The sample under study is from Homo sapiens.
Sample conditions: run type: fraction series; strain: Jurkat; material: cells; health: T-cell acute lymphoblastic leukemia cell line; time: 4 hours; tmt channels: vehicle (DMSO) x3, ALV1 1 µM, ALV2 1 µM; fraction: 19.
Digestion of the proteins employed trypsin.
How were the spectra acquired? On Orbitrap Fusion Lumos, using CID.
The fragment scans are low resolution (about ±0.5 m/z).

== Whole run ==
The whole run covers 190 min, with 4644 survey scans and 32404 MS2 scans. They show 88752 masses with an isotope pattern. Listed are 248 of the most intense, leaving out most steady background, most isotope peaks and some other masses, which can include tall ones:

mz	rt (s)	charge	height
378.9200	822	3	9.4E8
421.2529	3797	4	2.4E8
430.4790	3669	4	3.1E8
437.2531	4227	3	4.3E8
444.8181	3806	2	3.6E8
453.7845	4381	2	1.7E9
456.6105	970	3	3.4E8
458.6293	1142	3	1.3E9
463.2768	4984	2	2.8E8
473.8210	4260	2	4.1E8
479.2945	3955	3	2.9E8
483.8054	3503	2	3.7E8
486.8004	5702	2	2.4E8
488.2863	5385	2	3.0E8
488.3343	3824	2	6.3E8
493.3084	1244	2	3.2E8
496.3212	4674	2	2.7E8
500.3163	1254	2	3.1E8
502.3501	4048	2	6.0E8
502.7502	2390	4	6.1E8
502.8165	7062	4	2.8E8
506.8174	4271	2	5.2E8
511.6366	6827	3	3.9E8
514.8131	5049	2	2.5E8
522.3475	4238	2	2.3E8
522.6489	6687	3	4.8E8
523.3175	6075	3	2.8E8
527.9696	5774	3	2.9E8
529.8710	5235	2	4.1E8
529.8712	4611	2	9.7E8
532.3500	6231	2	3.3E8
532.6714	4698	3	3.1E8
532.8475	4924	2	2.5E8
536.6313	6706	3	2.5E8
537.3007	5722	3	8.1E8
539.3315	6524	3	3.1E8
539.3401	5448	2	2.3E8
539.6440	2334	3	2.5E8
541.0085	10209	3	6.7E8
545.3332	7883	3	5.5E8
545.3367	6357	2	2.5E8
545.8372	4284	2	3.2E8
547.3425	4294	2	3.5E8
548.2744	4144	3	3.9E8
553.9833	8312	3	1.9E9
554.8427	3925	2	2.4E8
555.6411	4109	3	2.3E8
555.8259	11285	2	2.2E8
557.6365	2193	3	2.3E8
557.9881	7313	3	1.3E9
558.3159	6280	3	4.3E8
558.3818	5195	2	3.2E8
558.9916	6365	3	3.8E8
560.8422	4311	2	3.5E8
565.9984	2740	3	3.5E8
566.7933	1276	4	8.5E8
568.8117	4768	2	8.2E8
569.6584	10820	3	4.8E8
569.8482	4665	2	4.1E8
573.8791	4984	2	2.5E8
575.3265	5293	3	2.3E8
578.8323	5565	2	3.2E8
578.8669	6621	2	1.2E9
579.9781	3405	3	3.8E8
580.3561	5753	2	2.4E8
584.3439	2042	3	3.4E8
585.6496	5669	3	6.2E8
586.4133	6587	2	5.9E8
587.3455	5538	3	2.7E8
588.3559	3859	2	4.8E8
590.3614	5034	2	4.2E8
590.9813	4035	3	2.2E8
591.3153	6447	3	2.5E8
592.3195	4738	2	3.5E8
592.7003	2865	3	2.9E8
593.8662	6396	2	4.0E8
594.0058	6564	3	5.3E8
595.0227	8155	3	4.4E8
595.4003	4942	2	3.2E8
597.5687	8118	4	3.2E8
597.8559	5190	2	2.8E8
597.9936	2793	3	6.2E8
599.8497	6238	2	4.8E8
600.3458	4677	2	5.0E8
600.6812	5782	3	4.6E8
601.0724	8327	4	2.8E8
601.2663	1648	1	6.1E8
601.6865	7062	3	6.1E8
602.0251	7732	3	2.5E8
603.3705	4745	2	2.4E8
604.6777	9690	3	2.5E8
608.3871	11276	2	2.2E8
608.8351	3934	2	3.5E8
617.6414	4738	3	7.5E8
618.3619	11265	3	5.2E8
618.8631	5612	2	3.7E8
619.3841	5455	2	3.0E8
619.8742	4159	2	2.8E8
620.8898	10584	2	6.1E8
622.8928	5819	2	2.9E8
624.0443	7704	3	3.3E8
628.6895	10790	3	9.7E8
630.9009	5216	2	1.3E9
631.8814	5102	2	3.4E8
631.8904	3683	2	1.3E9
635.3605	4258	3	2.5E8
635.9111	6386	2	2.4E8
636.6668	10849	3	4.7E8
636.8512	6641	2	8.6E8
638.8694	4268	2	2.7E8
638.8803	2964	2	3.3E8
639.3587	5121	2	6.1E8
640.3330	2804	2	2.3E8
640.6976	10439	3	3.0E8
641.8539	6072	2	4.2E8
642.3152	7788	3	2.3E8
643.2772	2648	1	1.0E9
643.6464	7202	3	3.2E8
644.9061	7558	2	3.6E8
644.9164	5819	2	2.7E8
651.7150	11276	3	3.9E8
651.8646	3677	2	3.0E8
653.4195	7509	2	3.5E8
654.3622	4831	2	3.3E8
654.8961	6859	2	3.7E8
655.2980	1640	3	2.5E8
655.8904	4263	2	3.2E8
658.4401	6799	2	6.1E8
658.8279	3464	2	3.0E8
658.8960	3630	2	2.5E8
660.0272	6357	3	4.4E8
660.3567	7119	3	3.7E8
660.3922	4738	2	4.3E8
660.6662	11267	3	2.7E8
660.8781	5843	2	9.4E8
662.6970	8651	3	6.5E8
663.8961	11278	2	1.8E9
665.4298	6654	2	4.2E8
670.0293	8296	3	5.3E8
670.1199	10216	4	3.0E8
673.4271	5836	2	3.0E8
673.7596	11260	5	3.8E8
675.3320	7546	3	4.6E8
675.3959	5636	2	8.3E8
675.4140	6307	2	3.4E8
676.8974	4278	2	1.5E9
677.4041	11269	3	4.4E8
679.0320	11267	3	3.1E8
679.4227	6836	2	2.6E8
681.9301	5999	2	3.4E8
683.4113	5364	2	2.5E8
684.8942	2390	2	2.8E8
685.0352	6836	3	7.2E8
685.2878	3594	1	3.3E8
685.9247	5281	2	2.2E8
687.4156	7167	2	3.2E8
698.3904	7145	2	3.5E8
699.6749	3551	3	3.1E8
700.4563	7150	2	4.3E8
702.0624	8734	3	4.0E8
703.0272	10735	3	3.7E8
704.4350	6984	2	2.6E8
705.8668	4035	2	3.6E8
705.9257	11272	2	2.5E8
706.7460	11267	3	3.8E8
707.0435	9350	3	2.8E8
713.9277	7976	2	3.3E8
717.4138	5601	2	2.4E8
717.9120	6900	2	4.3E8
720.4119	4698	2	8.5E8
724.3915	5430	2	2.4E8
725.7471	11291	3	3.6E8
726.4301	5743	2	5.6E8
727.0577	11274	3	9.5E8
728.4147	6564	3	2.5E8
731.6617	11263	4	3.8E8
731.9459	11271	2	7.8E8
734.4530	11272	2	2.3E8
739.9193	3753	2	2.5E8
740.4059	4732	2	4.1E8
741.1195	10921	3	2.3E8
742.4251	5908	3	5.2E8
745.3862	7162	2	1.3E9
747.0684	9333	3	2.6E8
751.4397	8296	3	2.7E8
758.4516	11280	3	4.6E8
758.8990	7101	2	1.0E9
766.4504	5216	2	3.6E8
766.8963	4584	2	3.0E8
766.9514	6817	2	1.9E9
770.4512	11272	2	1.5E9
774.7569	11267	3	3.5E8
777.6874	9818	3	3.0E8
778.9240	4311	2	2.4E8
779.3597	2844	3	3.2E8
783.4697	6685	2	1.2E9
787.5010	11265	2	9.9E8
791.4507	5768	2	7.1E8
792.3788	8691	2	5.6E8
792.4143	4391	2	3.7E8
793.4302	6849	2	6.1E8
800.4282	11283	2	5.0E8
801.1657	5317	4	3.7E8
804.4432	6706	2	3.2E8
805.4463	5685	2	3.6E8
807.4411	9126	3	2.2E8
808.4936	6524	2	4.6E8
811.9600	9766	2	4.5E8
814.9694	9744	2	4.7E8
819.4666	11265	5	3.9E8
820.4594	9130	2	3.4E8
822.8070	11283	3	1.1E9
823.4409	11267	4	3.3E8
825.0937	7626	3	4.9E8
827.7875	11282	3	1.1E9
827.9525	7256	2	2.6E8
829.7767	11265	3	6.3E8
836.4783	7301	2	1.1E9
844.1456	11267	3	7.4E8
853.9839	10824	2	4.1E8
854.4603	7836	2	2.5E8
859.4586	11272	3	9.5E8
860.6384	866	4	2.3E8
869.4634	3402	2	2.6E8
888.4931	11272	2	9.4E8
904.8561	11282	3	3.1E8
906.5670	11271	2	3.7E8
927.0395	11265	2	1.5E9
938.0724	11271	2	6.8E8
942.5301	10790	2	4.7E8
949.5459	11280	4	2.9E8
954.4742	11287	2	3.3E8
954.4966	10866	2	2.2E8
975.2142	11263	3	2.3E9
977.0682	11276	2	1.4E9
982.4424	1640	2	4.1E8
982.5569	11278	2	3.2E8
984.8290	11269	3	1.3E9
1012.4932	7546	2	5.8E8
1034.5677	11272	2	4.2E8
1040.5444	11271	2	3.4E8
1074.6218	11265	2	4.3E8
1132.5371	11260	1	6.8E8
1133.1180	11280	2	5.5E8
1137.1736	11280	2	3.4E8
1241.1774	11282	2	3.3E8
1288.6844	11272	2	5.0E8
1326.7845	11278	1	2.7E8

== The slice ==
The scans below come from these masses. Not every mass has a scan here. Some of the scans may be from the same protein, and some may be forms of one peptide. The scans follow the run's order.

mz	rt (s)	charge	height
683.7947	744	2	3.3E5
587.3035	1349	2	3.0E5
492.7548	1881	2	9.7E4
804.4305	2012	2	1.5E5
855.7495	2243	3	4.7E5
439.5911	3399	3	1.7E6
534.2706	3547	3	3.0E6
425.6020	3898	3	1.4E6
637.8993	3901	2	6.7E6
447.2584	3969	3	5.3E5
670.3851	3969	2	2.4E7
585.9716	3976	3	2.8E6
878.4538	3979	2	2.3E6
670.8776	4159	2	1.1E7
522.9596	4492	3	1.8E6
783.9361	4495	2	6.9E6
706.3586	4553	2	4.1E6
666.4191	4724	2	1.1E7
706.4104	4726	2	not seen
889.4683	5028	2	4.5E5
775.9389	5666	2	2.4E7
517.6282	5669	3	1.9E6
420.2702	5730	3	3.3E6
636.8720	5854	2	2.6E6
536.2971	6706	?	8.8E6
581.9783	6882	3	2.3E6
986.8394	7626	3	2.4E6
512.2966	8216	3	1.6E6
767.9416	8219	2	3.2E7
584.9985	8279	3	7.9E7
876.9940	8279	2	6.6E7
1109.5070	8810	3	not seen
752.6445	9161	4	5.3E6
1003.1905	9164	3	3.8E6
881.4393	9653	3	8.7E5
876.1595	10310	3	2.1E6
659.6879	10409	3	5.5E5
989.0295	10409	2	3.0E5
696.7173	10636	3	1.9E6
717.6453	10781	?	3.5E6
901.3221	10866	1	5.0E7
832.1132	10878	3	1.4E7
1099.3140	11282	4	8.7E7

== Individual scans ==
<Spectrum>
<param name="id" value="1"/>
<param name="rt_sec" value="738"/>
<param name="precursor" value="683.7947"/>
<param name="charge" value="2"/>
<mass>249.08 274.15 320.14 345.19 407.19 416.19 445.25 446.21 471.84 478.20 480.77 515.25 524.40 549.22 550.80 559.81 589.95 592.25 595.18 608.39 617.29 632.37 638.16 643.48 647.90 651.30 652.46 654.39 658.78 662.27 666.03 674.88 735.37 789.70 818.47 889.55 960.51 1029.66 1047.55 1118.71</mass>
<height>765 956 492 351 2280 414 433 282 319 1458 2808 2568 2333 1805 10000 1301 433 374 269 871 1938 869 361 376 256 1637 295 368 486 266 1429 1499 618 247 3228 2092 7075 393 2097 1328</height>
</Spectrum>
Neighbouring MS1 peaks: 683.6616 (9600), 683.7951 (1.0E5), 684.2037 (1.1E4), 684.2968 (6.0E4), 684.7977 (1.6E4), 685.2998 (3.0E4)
Hits:
  [+229.1629]-SEGEGEAASADD (prob. 0.99)
Protein: BRISC and BRCA1-A complex member 1 (BABAM1, Q9NWV8)
Fragment ions: y2 (249.08), y3 (320.14), y4 (407.19), y5 (478.20), y6 (549.22), y8 (735.37), b4 (632.37), b6 (818.47), b7 (889.55), b8 (960.51), b9 (1047.55), b10 (1118.71), b9-H2O (1029.66), parent-H2O++ (674.88)

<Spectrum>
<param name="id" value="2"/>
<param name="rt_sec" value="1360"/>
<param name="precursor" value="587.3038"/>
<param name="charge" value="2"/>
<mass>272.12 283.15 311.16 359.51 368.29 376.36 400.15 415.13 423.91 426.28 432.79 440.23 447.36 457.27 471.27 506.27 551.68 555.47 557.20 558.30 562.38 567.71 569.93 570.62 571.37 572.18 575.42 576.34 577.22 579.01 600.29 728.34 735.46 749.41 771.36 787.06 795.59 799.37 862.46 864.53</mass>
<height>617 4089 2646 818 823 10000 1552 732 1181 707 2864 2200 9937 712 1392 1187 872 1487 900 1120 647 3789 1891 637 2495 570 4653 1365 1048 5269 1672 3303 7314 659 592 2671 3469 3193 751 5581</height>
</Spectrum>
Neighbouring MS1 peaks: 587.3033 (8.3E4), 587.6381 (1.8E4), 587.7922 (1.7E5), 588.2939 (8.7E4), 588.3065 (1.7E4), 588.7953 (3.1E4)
Hits: unidentified

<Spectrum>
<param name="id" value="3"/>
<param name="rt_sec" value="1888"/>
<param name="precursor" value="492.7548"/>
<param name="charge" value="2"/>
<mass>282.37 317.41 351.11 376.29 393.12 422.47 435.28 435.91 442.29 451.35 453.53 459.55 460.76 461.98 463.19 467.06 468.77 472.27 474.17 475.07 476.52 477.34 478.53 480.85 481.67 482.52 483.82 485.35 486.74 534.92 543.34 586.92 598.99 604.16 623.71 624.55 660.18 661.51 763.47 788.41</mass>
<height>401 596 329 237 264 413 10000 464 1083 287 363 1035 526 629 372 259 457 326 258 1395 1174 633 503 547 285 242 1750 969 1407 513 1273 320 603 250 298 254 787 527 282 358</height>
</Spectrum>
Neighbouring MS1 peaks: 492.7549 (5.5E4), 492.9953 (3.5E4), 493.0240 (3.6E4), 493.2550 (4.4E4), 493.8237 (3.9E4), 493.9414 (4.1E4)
Hits: unidentified

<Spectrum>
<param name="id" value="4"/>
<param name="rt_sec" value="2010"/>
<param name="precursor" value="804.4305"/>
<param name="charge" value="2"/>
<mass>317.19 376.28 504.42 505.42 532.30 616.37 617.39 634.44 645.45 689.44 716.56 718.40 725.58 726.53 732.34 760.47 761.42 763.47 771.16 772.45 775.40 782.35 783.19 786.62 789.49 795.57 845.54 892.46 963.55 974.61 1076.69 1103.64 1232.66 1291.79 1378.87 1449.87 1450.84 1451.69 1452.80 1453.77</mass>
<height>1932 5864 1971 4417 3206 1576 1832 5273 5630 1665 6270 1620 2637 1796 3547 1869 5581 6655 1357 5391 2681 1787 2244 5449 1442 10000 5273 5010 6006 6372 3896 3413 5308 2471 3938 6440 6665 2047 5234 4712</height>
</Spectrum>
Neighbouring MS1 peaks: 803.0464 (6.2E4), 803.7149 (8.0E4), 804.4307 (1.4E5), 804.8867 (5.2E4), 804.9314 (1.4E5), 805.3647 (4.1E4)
Hits:
  [+229.1629]-SSQLAEEEEK[+229.1629] (prob. 0.99)
Protein: Myosin-10 (MYH10, P35580)
Fragment ions: y2 (505.42), y3 (634.44), y4 (763.47), y5 (892.46), y6 (963.55), y7 (1076.69), y9 (1291.79), b1 (317.19), b3 (532.30), b4 (645.45), b5 (716.56), b6 (845.54), b7 (974.61), b8 (1103.64), b9 (1232.66), y3-H2O (616.37), a3 (504.42), a2 or y1 (376.28), y3-NH3 or a4 (617.39), parent-H2O++ (795.57)

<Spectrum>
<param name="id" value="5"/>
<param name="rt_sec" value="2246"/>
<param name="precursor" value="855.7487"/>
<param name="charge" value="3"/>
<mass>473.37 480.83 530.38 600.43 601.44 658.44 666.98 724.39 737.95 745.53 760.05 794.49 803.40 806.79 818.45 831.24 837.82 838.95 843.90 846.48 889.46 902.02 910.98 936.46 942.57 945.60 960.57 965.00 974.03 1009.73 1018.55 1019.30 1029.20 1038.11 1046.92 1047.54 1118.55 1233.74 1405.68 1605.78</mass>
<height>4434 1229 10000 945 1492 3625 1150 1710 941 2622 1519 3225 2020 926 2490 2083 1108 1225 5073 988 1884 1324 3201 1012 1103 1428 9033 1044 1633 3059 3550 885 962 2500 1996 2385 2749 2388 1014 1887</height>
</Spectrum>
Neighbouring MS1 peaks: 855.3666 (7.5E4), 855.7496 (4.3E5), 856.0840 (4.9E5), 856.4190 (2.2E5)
Against scan 1, this peptide measures about 1198.65 Da heavier. Shared peaks include that scan's b6, b7, b9 and b10.
Hits:
  [+229.1629]-SEGEGEAASADDGSLNTSGAGPK[+229.1629] (prob. 0.99)
Protein: BRISC and BRCA1-A complex member 1 (BABAM1, Q9NWV8)
Fragment ions: y2 (473.37), y3 (530.38), y4 (601.44), y5 (658.44), y6 (745.53), y7 (846.48), y8 (960.57), y12++ (666.98), y13++ (724.39), y14++ (760.05), y16++ (838.95), b6 (818.45), b7 (889.46), b9 (1047.54), b10 (1118.55), b11 (1233.74), b13 (1405.68), b17++ (910.98), b20++ (1018.55), b21++ (1046.92), y11-H2O++ (600.43), b14-H2O++ (737.95), b17-H2O++ (902.02), b18-H2O++ (945.60), b19-H2O++ (974.03), b20-H2O++ (1009.73), b21-H2O++ (1038.11), y8++ or b8++ (480.83), b15-H2O++ or y15-H2O++ (794.49), y15++ or b15++ (803.40), y8-H2O or b8-H2O (942.57), b15 or y15 (1605.78)

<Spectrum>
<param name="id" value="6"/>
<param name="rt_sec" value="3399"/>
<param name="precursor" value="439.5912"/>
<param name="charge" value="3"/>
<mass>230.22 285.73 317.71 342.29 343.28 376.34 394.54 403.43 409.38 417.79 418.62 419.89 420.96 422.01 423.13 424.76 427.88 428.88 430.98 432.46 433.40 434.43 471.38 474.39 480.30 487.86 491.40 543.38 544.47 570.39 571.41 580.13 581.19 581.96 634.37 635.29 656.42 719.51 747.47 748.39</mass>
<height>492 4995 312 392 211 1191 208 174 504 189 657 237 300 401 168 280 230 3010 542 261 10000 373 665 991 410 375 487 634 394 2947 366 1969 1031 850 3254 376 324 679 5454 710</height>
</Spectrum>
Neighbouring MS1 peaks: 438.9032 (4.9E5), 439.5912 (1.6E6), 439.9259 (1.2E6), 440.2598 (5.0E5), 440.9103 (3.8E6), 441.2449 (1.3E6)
Hits:
  [+229.1629]-IMC[+57.0215]IHGK[+229.1629] (prob. 0.99)
Protein: ATP-dependent RNA helicase DDX55 (DDX55, Q8NHQ9)
Fragment ions: y1 (376.34), y2 (433.40), y3 (570.39), y3++ (285.73), y4++ (342.29), y6++ (487.86), b2 (474.39), b3 (634.37), b4 (747.47), b6++ (471.38), y2 13C (434.43), y3 13C (571.41), b3 13C (635.29), b4 13C (748.39)

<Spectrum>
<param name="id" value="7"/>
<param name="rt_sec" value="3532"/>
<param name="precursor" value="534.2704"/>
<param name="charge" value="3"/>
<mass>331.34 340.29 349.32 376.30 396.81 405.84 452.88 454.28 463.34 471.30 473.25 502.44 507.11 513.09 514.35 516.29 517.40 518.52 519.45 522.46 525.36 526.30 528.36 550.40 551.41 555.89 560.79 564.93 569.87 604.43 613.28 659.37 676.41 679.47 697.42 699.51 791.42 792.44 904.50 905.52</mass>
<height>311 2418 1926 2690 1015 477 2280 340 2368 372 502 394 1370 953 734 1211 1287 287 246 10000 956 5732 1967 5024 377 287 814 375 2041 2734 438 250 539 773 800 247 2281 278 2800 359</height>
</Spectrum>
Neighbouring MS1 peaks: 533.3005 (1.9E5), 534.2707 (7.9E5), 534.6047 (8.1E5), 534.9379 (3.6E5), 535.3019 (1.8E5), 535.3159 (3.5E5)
Hits:
  [+229.1629]-ADMEDLM[+15.9949]SSK[+229.1629] (prob. 0.99)
Protein: Myosin-10 (MYH10, P35580)
Fragment ions: y1 (376.30), y2 (463.34), y3 (550.40), y4 (697.42), y4++ (349.32), y5++ (405.84), b4 (676.41), b5 (791.42), b6 (904.50), b6++ (452.88), b7++ (526.30), b8++ (569.87), b9++ (613.28), y4-H2O (679.47), y6-H2O++ (454.28), b7-H2O++ (517.40), b8-H2O++ (560.79), b9-H2O++ (604.43), y3 13C (551.41), b5 13C (792.44), b6 13C (905.52)

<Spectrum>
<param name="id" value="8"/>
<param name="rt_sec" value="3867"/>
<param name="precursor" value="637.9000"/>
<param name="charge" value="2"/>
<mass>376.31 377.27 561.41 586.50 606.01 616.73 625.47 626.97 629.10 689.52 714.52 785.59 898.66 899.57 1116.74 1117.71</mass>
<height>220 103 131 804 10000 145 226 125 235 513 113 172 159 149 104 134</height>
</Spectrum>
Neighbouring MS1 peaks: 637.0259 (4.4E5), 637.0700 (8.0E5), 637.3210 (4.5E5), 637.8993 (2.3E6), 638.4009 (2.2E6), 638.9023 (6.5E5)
Hits:
  [+229.1629]-M[+15.9949]LAQPLK[+229.1629] (prob. 0.90)
Protein: Serine hydroxymethyltransferase, cytosolic (SHMT1, P34896)
Fragment ions: y1 (376.31), y3 (586.50), b3 (561.41), b4 (689.52), parent-H2O++ (629.10)

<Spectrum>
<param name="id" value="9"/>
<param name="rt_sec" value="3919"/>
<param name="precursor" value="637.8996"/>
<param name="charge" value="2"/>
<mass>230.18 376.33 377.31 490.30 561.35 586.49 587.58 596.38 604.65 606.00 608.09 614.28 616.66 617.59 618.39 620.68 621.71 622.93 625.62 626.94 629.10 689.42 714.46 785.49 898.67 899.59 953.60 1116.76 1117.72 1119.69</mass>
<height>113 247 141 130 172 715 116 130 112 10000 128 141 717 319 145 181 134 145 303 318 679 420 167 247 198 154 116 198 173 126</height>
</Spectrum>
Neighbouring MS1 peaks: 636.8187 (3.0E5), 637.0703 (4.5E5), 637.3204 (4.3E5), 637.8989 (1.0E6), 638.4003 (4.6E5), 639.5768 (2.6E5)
Same precursor as scan 8. Shared peaks include scan 8's b4, y1 and y3.
Hits:
  [+229.1629]-M[+15.9949]LAQPLK[+229.1629] (prob. 0.90)
Protein: Serine hydroxymethyltransferase, cytosolic (SHMT1, P34896)
Fragment ions: y1 (376.33), y3 (586.49), y5 (785.49), b4 (689.42), parent-H2O++ (629.10), y3 13C (587.58)

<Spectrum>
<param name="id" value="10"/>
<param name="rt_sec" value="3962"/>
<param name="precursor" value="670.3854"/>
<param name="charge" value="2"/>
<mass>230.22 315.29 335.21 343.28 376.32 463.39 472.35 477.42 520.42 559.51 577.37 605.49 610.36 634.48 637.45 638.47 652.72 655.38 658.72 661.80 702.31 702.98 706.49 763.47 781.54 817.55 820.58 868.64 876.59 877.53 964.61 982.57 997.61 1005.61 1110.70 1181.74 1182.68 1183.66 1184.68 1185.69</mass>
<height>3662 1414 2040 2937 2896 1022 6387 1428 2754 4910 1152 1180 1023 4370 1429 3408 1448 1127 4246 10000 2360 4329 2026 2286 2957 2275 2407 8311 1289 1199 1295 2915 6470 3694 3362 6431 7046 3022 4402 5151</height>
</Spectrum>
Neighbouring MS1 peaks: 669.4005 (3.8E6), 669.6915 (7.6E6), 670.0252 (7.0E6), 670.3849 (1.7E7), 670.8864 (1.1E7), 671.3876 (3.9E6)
Hits:
  [+229.1629]-LESFNGSK[+229.1629] (prob. 0.99)
Protein: BRISC and BRCA1-A complex member 1 (BABAM1, Q9NWV8)
Fragment ions: y1 (376.32), y2 (463.39), y3 (520.42), y4 (634.48), y5 (781.54), y6 (868.64), y7 (997.61), b1 (343.28), b2 (472.35), b3 (559.51), b4 (706.49), b5 (820.58), b7 (964.61), y5-H2O (763.47), a1 (315.29), parent-H2O++ (661.80)

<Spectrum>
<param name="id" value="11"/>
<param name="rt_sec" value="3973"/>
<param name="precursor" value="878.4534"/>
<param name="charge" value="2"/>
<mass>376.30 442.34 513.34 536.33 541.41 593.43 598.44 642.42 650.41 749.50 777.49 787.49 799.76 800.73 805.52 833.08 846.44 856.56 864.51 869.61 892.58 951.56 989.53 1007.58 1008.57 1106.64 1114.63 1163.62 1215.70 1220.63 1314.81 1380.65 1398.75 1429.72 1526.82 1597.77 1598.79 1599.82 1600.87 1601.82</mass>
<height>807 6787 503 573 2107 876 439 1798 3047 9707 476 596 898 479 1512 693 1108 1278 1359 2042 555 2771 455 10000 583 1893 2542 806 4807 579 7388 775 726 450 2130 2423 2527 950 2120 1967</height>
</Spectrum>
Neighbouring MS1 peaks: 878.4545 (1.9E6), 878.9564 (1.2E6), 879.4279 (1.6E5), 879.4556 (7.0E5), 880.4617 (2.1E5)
Hits:
  [+229.1629]-PDVTYSDVGGC[+57.0215]K[+229.1629] (prob. 0.99)
Protein: 26S proteasome regulatory subunit 7 (PSMC2, P35998)
Fragment ions: y1 (376.30), y2 (536.33), y3 (593.43), y4 (650.41), y5 (749.50), y6 (864.51), y7 (951.56), y8 (1114.63), y9 (1215.70), y10 (1314.81), y11 (1429.72), b2 (442.34), b3 (541.41), b4 (642.42), b5 (805.52), b6 (892.58), b7 (1007.58), b8 (1106.64), b9 (1163.62), b10 (1220.63), b11 (1380.65), y6-H2O (846.44), b5-H2O (787.49), b7-H2O (989.53), a3 (513.34), a5 (777.49), parent-H2O++ (869.61), b7 13C (1008.57)

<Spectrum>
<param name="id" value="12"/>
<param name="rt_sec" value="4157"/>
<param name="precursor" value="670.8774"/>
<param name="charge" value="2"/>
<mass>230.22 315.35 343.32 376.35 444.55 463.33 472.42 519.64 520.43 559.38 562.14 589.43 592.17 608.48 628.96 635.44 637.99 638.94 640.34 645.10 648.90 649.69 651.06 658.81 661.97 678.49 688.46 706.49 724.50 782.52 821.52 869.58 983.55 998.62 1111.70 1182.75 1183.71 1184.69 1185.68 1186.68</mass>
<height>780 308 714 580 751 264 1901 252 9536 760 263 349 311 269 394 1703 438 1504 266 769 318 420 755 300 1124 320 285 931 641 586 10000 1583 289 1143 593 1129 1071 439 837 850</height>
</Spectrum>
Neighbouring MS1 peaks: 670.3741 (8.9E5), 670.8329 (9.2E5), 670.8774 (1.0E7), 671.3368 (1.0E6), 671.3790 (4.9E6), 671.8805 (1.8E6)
Compared with scan 10, this peptide measures about 0.98 Da heavier. Recurring here: scan 10's b1, b2, b3, b4, y1, y2 and y3.
Hits:
  [+229.1629]-LESFN[+0.9840]GSK[+229.1629] (prob. 0.99)
Protein: BRISC and BRCA1-A complex member 1 (BABAM1, Q9NWV8)
Fragment ions: y1 (376.35), y2 (463.33), y3 (520.43), y4 (635.44), y5 (782.52), y6 (869.58), y7 (998.62), b1 (343.32), b2 (472.42), b3 (559.38), b4 (706.49), b5 (821.52), b4-H2O (688.46), a1 (315.35), a4 (678.49), parent-H2O++ (661.97)

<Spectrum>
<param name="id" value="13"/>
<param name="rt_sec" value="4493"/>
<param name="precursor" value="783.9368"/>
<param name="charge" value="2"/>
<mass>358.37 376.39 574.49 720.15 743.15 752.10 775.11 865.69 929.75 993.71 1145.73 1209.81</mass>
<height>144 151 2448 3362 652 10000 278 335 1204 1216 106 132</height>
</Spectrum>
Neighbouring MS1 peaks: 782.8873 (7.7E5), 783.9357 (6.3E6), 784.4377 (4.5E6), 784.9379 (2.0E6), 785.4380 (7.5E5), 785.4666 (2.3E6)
Hits:
  [+229.1629]-QTDPM[+15.9949]IM[+15.9949]LK[+229.1629] (prob. 0.90)
Protein: WD40 repeat-containing protein SMU1 (SMU1, Q2TAY7)
Fragment ions: y1 (376.39), y6 (993.71), y8 (1209.81), b3 (574.49), parent-H2O++ (775.11)

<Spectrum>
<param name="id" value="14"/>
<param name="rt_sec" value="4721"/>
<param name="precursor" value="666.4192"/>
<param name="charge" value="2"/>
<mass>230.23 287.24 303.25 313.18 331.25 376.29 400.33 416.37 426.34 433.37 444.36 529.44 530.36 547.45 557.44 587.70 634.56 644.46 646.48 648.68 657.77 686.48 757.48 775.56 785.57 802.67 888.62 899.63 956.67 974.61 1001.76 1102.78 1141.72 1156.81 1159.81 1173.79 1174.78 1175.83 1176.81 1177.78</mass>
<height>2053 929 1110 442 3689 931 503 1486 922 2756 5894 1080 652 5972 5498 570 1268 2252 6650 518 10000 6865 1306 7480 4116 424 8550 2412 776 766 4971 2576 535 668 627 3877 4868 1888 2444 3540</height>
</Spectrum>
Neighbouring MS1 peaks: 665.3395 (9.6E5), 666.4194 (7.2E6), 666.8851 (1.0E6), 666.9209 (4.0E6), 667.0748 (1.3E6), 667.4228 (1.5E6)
Hits:
  [+229.1629]-TIIEVNGK[+229.1629] (prob. 0.99)
Protein: Septin-7 (SEPTIN7, Q16181)
Fragment ions: y1 (376.29), y2 (433.37), y3 (547.45), y4 (646.48), y5 (775.56), y6 (888.62), y7 (1001.76), b1 (331.25), b2 (444.36), b3 (557.44), b4 (686.48), b5 (785.57), b6 (899.63), b7 (956.67), y5-H2O (757.48), b2-H2O (426.34), a1 (303.25), a2 or y2-NH3 (416.37), a3 or y3-H2O (529.44), parent-H2O++ (657.77)

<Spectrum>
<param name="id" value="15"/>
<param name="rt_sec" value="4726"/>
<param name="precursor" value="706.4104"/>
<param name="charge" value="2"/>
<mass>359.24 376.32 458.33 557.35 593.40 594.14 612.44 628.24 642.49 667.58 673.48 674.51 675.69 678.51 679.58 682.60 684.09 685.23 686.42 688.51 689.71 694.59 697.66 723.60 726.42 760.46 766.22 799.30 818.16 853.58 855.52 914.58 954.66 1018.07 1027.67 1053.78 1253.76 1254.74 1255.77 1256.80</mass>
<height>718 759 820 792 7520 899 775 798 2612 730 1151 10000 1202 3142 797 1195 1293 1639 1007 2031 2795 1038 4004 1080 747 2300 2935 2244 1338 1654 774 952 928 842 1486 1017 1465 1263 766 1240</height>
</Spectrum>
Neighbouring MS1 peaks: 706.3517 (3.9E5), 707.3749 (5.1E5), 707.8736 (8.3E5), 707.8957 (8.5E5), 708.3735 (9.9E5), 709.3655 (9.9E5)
Hits:
  [+229.1629]-EVVENNLPLR (prob. 0.90)
Protein: B-cell lymphoma 6 protein (BCL6, P41182)
Fragment ions: y5 (612.44), y6 (726.42), y7 (855.52), y8 (954.66), y9 (1053.78), b1 (359.24), b2 (458.33), b3 (557.35), b6 (914.58), b7 (1027.67), parent-H2O++ (697.66)

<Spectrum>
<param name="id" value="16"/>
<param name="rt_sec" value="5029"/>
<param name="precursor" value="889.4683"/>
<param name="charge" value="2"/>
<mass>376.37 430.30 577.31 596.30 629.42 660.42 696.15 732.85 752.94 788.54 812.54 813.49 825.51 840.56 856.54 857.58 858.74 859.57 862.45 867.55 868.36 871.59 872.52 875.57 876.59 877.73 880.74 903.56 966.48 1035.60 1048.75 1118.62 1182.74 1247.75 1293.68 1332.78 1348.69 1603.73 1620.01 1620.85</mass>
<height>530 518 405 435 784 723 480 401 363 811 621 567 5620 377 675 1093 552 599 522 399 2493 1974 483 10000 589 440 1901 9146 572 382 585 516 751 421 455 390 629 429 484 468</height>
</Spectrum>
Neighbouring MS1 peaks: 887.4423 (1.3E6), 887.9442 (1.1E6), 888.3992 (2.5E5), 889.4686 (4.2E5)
Hits:
  [+229.1629]-SLTEQDPYNNIVR (prob. 0.99)
Protein: Methylmalonyl-CoA mutase, mitochondrial (MMUT, P22033)
Fragment ions: y7 (875.57), y9 (1118.62), y10 (1247.75), y11 (1348.69), b2 (430.30), b4 (660.42), b5 (788.54), b6 (903.56), b12 (1603.73), y7-H2O (857.58), parent-H2O++ (880.74), y7-H2O 13C (858.74), y7 13C (876.59)

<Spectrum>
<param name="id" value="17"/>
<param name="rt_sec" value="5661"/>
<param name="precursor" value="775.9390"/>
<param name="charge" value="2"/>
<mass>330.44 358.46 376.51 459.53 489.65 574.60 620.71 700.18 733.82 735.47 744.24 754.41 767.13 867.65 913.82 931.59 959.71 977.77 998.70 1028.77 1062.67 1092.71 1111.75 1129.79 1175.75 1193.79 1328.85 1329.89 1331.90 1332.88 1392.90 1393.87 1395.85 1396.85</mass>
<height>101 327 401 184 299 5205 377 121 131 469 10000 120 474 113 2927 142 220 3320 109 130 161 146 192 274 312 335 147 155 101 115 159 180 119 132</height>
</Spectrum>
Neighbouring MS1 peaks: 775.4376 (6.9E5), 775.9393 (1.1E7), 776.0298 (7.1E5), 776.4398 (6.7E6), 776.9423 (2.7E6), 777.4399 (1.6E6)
Compared with scan 13, this peptide measures about 16.00 Da lighter. Recurring here: scan 13's b3 and y1. Moved by the same mass: scan 13's y6 to 977.77, y8 to 1193.79.
Hits:
  [+229.1629]-QTDPM[+15.9949]IMLK[+229.1629] (prob. 0.98)
Protein: WD40 repeat-containing protein SMU1 (SMU1, Q2TAY7)
Fragment ions: y1 (376.51), y2 (489.65), y3 (620.71), y6 (977.77), y8 (1193.79), b3 (574.60), y6-H2O (959.71), b6-H2O (913.82), parent-H2O++ (767.13)

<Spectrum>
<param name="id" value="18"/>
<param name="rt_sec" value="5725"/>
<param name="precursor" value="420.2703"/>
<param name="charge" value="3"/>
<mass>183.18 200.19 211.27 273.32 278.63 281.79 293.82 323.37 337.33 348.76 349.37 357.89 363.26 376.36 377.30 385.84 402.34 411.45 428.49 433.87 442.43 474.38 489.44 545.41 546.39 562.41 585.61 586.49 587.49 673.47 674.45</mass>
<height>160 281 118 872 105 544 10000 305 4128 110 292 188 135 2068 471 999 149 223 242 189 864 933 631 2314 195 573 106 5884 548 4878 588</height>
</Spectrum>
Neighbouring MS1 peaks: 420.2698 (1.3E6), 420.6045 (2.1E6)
Relative to scan 9, this peptide measures about 16.00 Da lighter. The peaks in common include scan 9's y1 and y3. Shifted by that mass: that scan's b4 to 673.47.
Hits:
  [+229.1629]-MLAQPLK[+229.1629] (prob. 0.99)
Protein: Serine hydroxymethyltransferase, cytosolic (SHMT1, P34896)
Fragment ions: y1 (376.36), y2 (489.44), y3 (586.49), y3++ (293.82), b2 (474.38), b3 (545.41), b3++ (273.32), b4 (673.47), b4++ (337.33), b5++ (385.84), b6++ (442.43), y1 13C (377.30), b3 13C (546.39), y3 13C (587.49), b4 13C (674.45)

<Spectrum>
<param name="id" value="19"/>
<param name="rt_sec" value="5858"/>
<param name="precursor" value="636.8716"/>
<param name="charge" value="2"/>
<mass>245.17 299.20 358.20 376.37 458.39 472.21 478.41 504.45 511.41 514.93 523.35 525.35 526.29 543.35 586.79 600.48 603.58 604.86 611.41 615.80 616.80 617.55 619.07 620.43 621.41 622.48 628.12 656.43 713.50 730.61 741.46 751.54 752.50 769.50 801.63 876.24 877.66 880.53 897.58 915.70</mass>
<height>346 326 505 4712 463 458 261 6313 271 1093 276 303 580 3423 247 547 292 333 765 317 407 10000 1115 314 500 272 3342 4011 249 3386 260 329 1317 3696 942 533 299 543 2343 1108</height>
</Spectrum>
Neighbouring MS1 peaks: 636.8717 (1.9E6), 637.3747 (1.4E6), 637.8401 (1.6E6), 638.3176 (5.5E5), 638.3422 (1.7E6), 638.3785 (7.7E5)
Hits:
  DEINAILQK[+229.1629] (prob. 0.99)
Protein: Methionine synthase (MTR, Q99707)
Fragment ions: y1 (376.37), y2 (504.45), y3 (617.55), y4 (730.61), y5 (801.63), y6 (915.70), y6++ (458.39), y7++ (514.93), b2 (245.17), b3 (358.20), b4 (472.21), b5 (543.35), b6 (656.43), b7 (769.50), b8 (897.58), y3-NH3 (600.48), y4-NH3 (713.50), b5-H2O (525.35), b5-NH3 (526.29), b7-H2O (751.54), b7-NH3 (752.50), b8-NH3 (880.53), parent-H2O++ (628.12)

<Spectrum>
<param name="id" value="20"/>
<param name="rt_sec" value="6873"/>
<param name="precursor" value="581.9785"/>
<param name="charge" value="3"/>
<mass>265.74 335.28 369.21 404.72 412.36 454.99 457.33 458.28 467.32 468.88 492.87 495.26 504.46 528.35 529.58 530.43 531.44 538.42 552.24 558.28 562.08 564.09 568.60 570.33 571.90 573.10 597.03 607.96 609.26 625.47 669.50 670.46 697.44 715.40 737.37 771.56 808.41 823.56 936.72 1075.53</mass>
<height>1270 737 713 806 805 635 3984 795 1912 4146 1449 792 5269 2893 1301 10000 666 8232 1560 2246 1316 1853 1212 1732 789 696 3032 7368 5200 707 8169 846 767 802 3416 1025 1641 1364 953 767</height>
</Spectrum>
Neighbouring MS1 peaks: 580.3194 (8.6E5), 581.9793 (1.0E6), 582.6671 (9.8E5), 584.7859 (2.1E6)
Hits:
  [+229.1629]-VLQVPGLAQGGC[+57.0215]C[+57.0215]R (prob. 0.99)
Protein: Zinc finger protein with KRAB and SCAN domains 4 (ZKSCAN4, Q969J2)
Fragment ions: y2 (335.28), y3 (495.26), y4 (552.24), y5 (609.26), y6 (737.37), y6++ (369.21), y7 (808.41), y7++ (404.72), y10 (1075.53), y10++ (538.42), b3 (570.33), b4 (669.50), b6 (823.56), b6++ (412.36), b7 (936.72), b7++ (468.88), b8++ (504.46), b9++ (568.60), b10++ (597.03), b11++ (625.47), b4 13C (670.46)

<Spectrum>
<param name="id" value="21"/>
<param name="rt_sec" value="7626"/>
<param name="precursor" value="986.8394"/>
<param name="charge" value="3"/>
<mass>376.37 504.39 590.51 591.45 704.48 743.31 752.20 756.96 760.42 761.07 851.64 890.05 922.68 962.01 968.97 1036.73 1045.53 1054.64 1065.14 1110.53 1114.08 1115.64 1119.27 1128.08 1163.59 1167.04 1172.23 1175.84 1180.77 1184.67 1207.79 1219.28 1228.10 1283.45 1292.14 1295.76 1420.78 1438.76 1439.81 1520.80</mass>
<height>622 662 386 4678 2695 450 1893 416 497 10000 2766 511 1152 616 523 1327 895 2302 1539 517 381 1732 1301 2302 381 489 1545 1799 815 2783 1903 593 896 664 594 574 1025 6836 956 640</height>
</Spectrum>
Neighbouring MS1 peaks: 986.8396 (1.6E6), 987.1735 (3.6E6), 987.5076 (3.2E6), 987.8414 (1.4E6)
Hits:
  TSENLALTGVDHSLPQDGSNAFISQK[+229.1629] (prob. 0.99)
Protein: Cyclin-T1 (CCNT1, O60563)
Fragment ions: y1 (376.37), y2 (504.39), y3 (591.45), y4 (704.48), y5 (851.64), y6 (922.68), y9 (1180.77), y10 (1295.76), y12 (1520.80), y12++ (761.07), y18++ (1065.14), y19++ (1115.64), y20++ (1172.23), y21++ (1207.79), b14 (1438.76), b17++ (890.05), b19++ (962.01), b21++ (1054.64), b22++ (1128.08), b23++ (1184.67), b24++ (1228.10), b25++ (1292.14), b21-H2O++ (1045.53), b22-H2O++ (1119.27), b23-H2O++ (1175.84), b24-H2O++ (1219.28), y7 or y17++ (1036.73), b14 13C (1439.81)

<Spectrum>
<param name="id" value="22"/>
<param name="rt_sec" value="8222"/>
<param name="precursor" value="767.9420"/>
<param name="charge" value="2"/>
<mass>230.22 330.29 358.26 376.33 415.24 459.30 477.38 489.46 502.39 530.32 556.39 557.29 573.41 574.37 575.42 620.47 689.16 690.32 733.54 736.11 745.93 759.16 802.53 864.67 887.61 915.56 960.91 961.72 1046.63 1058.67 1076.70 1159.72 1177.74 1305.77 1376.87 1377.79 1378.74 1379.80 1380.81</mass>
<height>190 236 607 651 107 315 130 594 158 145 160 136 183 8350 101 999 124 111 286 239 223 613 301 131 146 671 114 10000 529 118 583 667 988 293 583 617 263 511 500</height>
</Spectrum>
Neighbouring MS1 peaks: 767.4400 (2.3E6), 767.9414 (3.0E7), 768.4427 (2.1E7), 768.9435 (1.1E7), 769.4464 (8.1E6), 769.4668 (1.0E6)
Against scan 17, this peptide measures about 15.99 Da lighter. Recurring here: scan 17's b3, y1, y2 and y3. Shifted by that mass: scan 17's y6 to 961.72, y8 to 1177.74.
Hits:
  [+229.1629]-QTDPMIMLK[+229.1629] (prob. 0.99)
Protein: WD40 repeat-containing protein SMU1 (SMU1, Q2TAY7)
Fragment ions: y1 (376.33), y2 (489.46), y3 (620.47), y4 (733.54), y6 (961.72), y7 (1076.70), y8 (1177.74), b1 (358.26), b2 (459.30), b3 (574.37), b5 (802.53), b6 (915.56), b7 (1046.63), y7-H2O (1058.67), b3-H2O (556.39), a1 (330.29), parent-H2O++ (759.16), b3 13C (575.42)

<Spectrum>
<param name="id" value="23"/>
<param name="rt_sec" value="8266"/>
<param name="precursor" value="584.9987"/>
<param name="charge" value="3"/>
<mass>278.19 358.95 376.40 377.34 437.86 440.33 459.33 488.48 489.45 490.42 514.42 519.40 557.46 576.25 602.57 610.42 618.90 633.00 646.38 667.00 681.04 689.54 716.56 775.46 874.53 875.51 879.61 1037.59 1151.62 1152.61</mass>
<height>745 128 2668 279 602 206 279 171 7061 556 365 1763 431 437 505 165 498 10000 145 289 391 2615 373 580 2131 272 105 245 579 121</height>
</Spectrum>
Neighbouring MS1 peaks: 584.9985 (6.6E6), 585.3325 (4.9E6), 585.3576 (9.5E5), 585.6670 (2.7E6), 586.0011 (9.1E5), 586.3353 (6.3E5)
Hits:
  [+229.1629]-DSDVEVYNIIK[+229.1629] (prob. 0.99)
Protein: Serine hydroxymethyltransferase, cytosolic (SHMT1, P34896)
Fragment ions: y1 (376.40), y2 (489.45), y3 (602.57), y4 (716.56), y5 (879.61), y5++ (440.33), b4 (646.38), b5 (775.46), b6 (874.53), b6++ (437.86), b7 (1037.59), b8 (1151.62), b8++ (576.25), b9++ (633.00), b10++ (689.54), b7++ or a3 (519.40), y1 13C (377.34), y2 13C (490.42), b6 13C (875.51), b8 13C (1152.61)

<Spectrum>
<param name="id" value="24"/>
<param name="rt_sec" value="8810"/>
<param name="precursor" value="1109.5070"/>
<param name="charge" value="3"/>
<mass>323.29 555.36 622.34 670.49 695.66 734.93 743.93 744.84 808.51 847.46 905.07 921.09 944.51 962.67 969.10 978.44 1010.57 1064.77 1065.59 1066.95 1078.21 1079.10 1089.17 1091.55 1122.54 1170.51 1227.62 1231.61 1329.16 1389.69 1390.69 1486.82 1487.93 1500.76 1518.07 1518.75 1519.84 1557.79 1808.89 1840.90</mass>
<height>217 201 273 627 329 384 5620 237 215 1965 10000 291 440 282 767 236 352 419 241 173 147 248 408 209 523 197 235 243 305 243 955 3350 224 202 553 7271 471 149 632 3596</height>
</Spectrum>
Hits:
  [+229.1629]-DPLDPNEC[+57.0215]GYQPPGAPPGLGSMPSSSC[+57.0215]GPR (prob. 0.90)
Protein: Ribonuclease P protein subunit p25-like protein (RPP25L, Q8N5L8)
Fragment ions: y8 (847.46), y9 (978.44), y11 (1122.54), y14 (1389.69), y15 (1486.82), y15++ (743.93), y16 (1557.79), y19 (1808.89), y19++ (905.07), y20++ (969.10), y22++ (1079.10), y26++ (1329.16), b3 (555.36), b4 (670.49), b7 (1010.57), b8 (1170.51), b9 (1227.62), b10 (1390.69), b11 (1518.75), b15 (1840.90), b15++ (921.09), y15-H2O++ (734.93), b11-H2O (1500.76), b22-H2O++ (1231.61), y15 13C (1487.93), b11 13C (1519.84)

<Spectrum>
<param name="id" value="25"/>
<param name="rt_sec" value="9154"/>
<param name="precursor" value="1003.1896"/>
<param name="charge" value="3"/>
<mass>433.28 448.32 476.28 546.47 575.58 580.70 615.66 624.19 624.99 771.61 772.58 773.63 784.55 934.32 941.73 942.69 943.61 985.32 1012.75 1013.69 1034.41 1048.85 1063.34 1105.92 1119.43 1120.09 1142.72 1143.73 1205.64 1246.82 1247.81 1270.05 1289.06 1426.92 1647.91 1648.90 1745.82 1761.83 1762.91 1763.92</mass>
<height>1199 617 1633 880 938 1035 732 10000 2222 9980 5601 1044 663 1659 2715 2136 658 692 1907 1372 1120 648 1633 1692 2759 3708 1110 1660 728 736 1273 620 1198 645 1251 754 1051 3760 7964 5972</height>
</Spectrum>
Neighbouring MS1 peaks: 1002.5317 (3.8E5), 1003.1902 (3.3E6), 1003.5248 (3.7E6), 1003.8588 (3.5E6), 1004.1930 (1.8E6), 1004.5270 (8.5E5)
Hits:
  [+229.1629]-QLEALENDNFQDDPHAGLPQLGK[+229.1629] (prob. 0.90)
Protein: Zinc finger HIT domain-containing protein 1 (ZNHIT1, O43257)
Fragment ions: y2 (433.28), y3 (546.47), y5 (771.61), y7 (941.73), y8 (1012.75), y9++ (575.58), y10 (1246.82), y10++ (624.19), b5 (784.55), b8 (1142.72), b13 (1761.83), b16++ (1034.41), b18++ (1119.43), y5 13C (772.58), y8 13C (1013.69)

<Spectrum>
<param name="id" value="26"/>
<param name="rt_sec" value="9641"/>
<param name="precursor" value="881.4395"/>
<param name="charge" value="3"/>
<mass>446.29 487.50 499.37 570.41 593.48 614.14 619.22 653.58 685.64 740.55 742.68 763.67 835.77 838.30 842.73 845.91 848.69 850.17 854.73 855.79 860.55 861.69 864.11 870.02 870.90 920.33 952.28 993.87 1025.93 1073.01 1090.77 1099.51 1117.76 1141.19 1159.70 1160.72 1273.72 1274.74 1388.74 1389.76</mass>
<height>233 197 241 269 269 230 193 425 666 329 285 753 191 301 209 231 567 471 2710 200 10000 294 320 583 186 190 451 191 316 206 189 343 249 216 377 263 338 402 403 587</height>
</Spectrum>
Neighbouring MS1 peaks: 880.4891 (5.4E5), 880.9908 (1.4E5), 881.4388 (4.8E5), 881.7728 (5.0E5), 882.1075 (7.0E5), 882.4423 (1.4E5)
Hits:
  [+229.1629]-GLVAM[+15.9949]ANAGSHDNGSQFFFTLGR (prob. 0.99)
Protein: Spliceosome-associated protein CWC27 homolog (CWC27, Q6UX04)
Fragment ions: y4 (446.29), y5 (593.48), y6 (740.55), y10 (1159.70), y11 (1273.72), y12 (1388.74), y13++ (763.67), b3 (499.37), b4 (570.41), b10 (1117.76), b17++ (952.28), y10 13C (1160.72)

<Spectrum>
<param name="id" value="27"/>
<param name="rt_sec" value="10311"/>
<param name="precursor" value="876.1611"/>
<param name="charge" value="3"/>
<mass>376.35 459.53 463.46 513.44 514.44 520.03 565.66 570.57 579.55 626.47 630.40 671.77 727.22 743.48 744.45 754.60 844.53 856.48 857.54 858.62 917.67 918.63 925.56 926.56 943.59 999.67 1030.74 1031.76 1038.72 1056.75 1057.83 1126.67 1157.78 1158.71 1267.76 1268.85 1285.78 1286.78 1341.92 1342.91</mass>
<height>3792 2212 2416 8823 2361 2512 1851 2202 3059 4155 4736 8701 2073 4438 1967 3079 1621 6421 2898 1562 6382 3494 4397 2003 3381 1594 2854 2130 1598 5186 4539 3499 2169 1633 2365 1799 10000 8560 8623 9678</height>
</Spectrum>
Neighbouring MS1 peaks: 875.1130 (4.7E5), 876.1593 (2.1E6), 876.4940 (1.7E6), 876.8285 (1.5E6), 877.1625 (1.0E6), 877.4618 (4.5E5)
Hits:
  [+229.1629]-GNNDILSITQPDVIYQIHK[+229.1629] (prob. 0.99)
Protein: Methionine synthase (MTR, Q99707)
Fragment ions: y1 (376.35), y2 (513.44), y3 (626.47), y4 (754.60), y5 (917.67), y5++ (459.53), y6 (1030.74), y7++ (565.66), y9 (1341.92), y9++ (671.77), b4 (630.40), b5 (743.48), b6 (856.48), b7 (943.59), b9 (1157.78), b9++ (579.55), b10 (1285.78), b7-H2O (925.56), b8-H2O (1038.72), b9-H2O++ (570.57), b10-H2O (1267.76), y16++ or b8 (1056.75), y2 13C (514.44), b5 13C (744.45), b6 13C (857.54), y5 13C (918.63), y6 13C (1031.76), b9 13C (1158.71), b10-H2O 13C (1268.85), b10 13C (1286.78)

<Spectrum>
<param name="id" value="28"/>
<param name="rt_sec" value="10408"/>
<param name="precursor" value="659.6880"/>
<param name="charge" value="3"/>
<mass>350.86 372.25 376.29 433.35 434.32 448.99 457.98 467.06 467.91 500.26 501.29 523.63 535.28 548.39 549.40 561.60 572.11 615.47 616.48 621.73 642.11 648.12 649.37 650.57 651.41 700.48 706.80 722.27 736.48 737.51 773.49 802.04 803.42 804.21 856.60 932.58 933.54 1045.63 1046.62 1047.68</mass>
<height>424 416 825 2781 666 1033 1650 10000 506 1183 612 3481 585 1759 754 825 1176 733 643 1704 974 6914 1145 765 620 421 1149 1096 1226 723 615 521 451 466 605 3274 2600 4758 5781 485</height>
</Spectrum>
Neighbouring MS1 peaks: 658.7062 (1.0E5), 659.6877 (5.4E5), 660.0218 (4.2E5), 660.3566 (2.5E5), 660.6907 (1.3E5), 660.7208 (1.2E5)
Hits:
  [+229.1629]-WSNWEIPVSTDGK[+229.1629] (prob. 0.99)
Protein: Cyclin-T1 (CCNT1, O60563) (or a close relative)
Fragment ions: y1 (376.29), y2 (433.35), y3 (548.39), y5 (736.48), y7 (932.58), y7++ (467.06), y8 (1045.63), b4 (803.42), b7++ (572.11), b8++ (621.73), y7-H2O++ (457.98), y8++ or b6++ (523.63), y2 13C (434.32), y3 13C (549.40), y5 13C (737.51)

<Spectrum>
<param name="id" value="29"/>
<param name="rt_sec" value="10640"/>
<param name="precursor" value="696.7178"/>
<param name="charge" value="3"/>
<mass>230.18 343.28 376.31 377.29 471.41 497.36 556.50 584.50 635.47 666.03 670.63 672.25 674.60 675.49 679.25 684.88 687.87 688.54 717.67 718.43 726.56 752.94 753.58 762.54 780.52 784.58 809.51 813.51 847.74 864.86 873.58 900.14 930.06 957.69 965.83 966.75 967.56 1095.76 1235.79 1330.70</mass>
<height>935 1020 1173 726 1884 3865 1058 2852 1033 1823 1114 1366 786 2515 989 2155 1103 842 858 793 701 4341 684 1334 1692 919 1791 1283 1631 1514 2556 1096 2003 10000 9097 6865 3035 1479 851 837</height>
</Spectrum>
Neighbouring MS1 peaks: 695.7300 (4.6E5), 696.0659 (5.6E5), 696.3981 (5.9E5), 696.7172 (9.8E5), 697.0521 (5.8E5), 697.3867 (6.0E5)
Hits: unidentified

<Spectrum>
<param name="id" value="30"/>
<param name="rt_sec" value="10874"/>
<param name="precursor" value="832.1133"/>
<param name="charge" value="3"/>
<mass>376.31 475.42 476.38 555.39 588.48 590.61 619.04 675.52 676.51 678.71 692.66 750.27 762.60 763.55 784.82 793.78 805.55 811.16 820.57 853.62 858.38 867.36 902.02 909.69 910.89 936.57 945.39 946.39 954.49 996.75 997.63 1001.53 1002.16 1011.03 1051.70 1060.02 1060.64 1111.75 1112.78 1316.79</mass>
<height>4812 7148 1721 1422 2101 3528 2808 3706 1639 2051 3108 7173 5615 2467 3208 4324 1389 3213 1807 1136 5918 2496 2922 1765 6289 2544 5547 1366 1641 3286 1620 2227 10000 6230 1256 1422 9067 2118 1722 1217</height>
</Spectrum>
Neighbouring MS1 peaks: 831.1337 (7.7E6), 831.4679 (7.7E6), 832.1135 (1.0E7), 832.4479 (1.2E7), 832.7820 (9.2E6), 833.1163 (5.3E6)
Hits:
  [+229.1629]-IPDHLTSGEGFDSFSSLVK[+229.1629] (prob. 0.99)
Protein: Ligand-dependent nuclear receptor-interacting factor 1 (LRIF1, Q5T3J3)
Fragment ions: y1 (376.31), y2 (475.42), y3 (588.48), y4 (675.52), y5 (762.60), y6 (909.69), y7 (996.75), y8 (1111.75), b3 (555.39), b5 (805.55), b9++ (590.61), b10++ (619.04), b11++ (692.66), b12++ (750.27), b13++ (793.78), b14++ (867.36), b15++ (910.89), b18++ (1060.02), b17-H2O++ (1001.53), y2 13C (476.38), y4 13C (676.51), y5 13C (763.55), y7 13C (997.63), y8 13C (1112.78)

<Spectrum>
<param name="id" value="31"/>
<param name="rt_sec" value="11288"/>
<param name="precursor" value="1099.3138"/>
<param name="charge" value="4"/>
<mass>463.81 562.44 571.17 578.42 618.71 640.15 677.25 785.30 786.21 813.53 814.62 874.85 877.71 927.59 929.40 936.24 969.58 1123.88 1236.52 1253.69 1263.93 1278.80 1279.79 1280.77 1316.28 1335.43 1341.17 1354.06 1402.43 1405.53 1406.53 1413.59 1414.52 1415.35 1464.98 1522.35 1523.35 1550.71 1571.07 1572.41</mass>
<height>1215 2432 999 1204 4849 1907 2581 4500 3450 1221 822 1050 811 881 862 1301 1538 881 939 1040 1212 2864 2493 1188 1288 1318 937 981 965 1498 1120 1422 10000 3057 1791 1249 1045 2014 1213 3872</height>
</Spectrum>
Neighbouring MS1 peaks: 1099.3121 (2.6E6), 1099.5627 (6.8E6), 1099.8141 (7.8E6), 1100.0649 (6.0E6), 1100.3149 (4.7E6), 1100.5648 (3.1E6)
Hits:
  [+229.1629]-EGGVQLLLTIVDTPGFGDAVDNSNC[+57.0215]WQPVIDYIDSK[+229.1629] (prob. 0.60)
Protein: Septin-7 (SEPTIN7, Q16181), if the peptide is right
Fragment ions: y3 (578.42), y6 (969.58), y9 (1278.80), y9++ (640.15), y23++ (1413.59), b6 (813.53), b10 (1253.69), b13++ (785.30), b6 13C (814.62), y9 13C (1279.79)

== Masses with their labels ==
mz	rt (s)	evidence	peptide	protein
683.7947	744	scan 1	[+229.1629]-SEGEGEAASADD	BABAM1
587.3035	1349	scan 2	unlabelled	-
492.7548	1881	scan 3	unlabelled	-
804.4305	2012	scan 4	[+229.1629]-SSQLAEEEEK[+229.1629]	MYH10
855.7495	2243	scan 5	[+229.1629]-SEGEGEAASADDGSLNTSGAGPK[+229.1629]	BABAM1
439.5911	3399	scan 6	[+229.1629]-IMC[+57.0215]IHGK[+229.1629]	DDX55
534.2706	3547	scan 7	[+229.1629]-ADMEDLM[+15.9949]SSK[+229.1629]	MYH10
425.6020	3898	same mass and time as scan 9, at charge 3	[+229.1629]-M[+15.9949]LAQPLK[+229.1629]	SHMT1
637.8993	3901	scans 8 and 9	[+229.1629]-M[+15.9949]LAQPLK[+229.1629]	SHMT1
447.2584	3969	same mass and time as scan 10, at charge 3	[+229.1629]-LESFNGSK[+229.1629]	BABAM1
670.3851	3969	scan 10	[+229.1629]-LESFNGSK[+229.1629]	BABAM1
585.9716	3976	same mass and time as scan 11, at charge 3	[+229.1629]-PDVTYSDVGGC[+57.0215]K[+229.1629]	PSMC2
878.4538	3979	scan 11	[+229.1629]-PDVTYSDVGGC[+57.0215]K[+229.1629]	PSMC2
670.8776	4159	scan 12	[+229.1629]-LESFN[+0.9840]GSK[+229.1629]	BABAM1
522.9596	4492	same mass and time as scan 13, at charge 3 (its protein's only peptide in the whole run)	[+229.1629]-QTDPM[+15.9949]IM[+15.9949]LK[+229.1629]	SMU1 (rests on one peptide)
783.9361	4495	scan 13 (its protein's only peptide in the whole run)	[+229.1629]-QTDPM[+15.9949]IM[+15.9949]LK[+229.1629]	SMU1 (rests on one peptide)
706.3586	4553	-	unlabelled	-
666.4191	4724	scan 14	[+229.1629]-TIIEVNGK[+229.1629]	SEPTIN7
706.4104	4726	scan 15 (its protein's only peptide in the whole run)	[+229.1629]-EVVENNLPLR	BCL6 (rests on one peptide)
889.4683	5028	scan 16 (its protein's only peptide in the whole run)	[+229.1629]-SLTEQDPYNNIVR	MMUT (rests on one peptide)
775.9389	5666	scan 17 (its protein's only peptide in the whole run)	[+229.1629]-QTDPM[+15.9949]IMLK[+229.1629]	SMU1 (rests on one peptide)
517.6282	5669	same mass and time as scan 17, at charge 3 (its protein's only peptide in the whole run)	[+229.1629]-QTDPM[+15.9949]IMLK[+229.1629]	SMU1 (rests on one peptide)
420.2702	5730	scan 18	[+229.1629]-MLAQPLK[+229.1629]	SHMT1
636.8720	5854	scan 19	DEINAILQK[+229.1629]	MTR
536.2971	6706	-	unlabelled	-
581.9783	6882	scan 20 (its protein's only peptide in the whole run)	[+229.1629]-VLQVPGLAQGGC[+57.0215]C[+57.0215]R	ZKSCAN4 (rests on one peptide)
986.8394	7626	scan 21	TSENLALTGVDHSLPQDGSNAFISQK[+229.1629]	CCNT1
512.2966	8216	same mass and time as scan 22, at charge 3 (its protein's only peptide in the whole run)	[+229.1629]-QTDPMIMLK[+229.1629]	SMU1 (rests on one peptide)
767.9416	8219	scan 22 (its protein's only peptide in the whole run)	[+229.1629]-QTDPMIMLK[+229.1629]	SMU1 (rests on one peptide)
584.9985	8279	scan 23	[+229.1629]-DSDVEVYNIIK[+229.1629]	SHMT1
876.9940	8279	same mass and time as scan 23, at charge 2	[+229.1629]-DSDVEVYNIIK[+229.1629]	SHMT1
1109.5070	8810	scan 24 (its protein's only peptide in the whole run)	[+229.1629]-DPLDPNEC[+57.0215]GYQPPGAPPGLGSMPSSSC[+57.0215]GPR	RPP25L (rests on one peptide)
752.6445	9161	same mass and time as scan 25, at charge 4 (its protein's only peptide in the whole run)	[+229.1629]-QLEALENDNFQDDPHAGLPQLGK[+229.1629]	ZNHIT1 (rests on one peptide)
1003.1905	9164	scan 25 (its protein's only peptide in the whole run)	[+229.1629]-QLEALENDNFQDDPHAGLPQLGK[+229.1629]	ZNHIT1 (rests on one peptide)
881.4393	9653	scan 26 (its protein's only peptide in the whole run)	[+229.1629]-GLVAM[+15.9949]ANAGSHDNGSQFFFTLGR	CWC27 (rests on one peptide)
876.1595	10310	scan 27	[+229.1629]-GNNDILSITQPDVIYQIHK[+229.1629]	MTR
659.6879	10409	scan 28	[+229.1629]-WSNWEIPVSTDGK[+229.1629]	CCNT1 (or a close relative)
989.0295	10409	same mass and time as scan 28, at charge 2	[+229.1629]-WSNWEIPVSTDGK[+229.1629]	CCNT1 (or a close relative)
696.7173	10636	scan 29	unlabelled	-
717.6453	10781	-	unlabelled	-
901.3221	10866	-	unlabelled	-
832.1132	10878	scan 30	[+229.1629]-IPDHLTSGEGFDSFSSLVK[+229.1629]	LRIF1
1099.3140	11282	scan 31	[+229.1629]-EGGVQLLLTIVDTPGFGDAVDNSNC[+57.0215]WQPVIDYIDSK[+229.1629] (uncertain)	SEPTIN7, if the peptide is right

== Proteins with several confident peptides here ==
- Scans 1, 5, 10 and 12: 3 peptides of BRISC and BRCA1-A complex member 1 (BABAM1, Q9NWV8). These scans cover residues 49-71 and 110-117 of its 329 residues.
- Scans 4 and 7: 2 peptides of Myosin-10 (MYH10, P35580). These scans cover residues 1012-1021 and 1511-1520 of its 1976 residues.
- Scans 8, 9, 18 and 23: 2 peptides of Serine hydroxymethyltransferase, cytosolic (SHMT1, P34896). These scans cover residues 21-38 of its 483 residues.
- Scans 19 and 27: 2 peptides of Methionine synthase (MTR, Q99707). These scans cover residues 20-28 and 65-83 of its 1265 residues.
- Scans 21 and 28: 2 peptides of Cyclin-T1 (CCNT1, O60563). These scans cover residues 207-219 and 351-376 of its 726 residues. 1 of the peptides could also come from a close relative.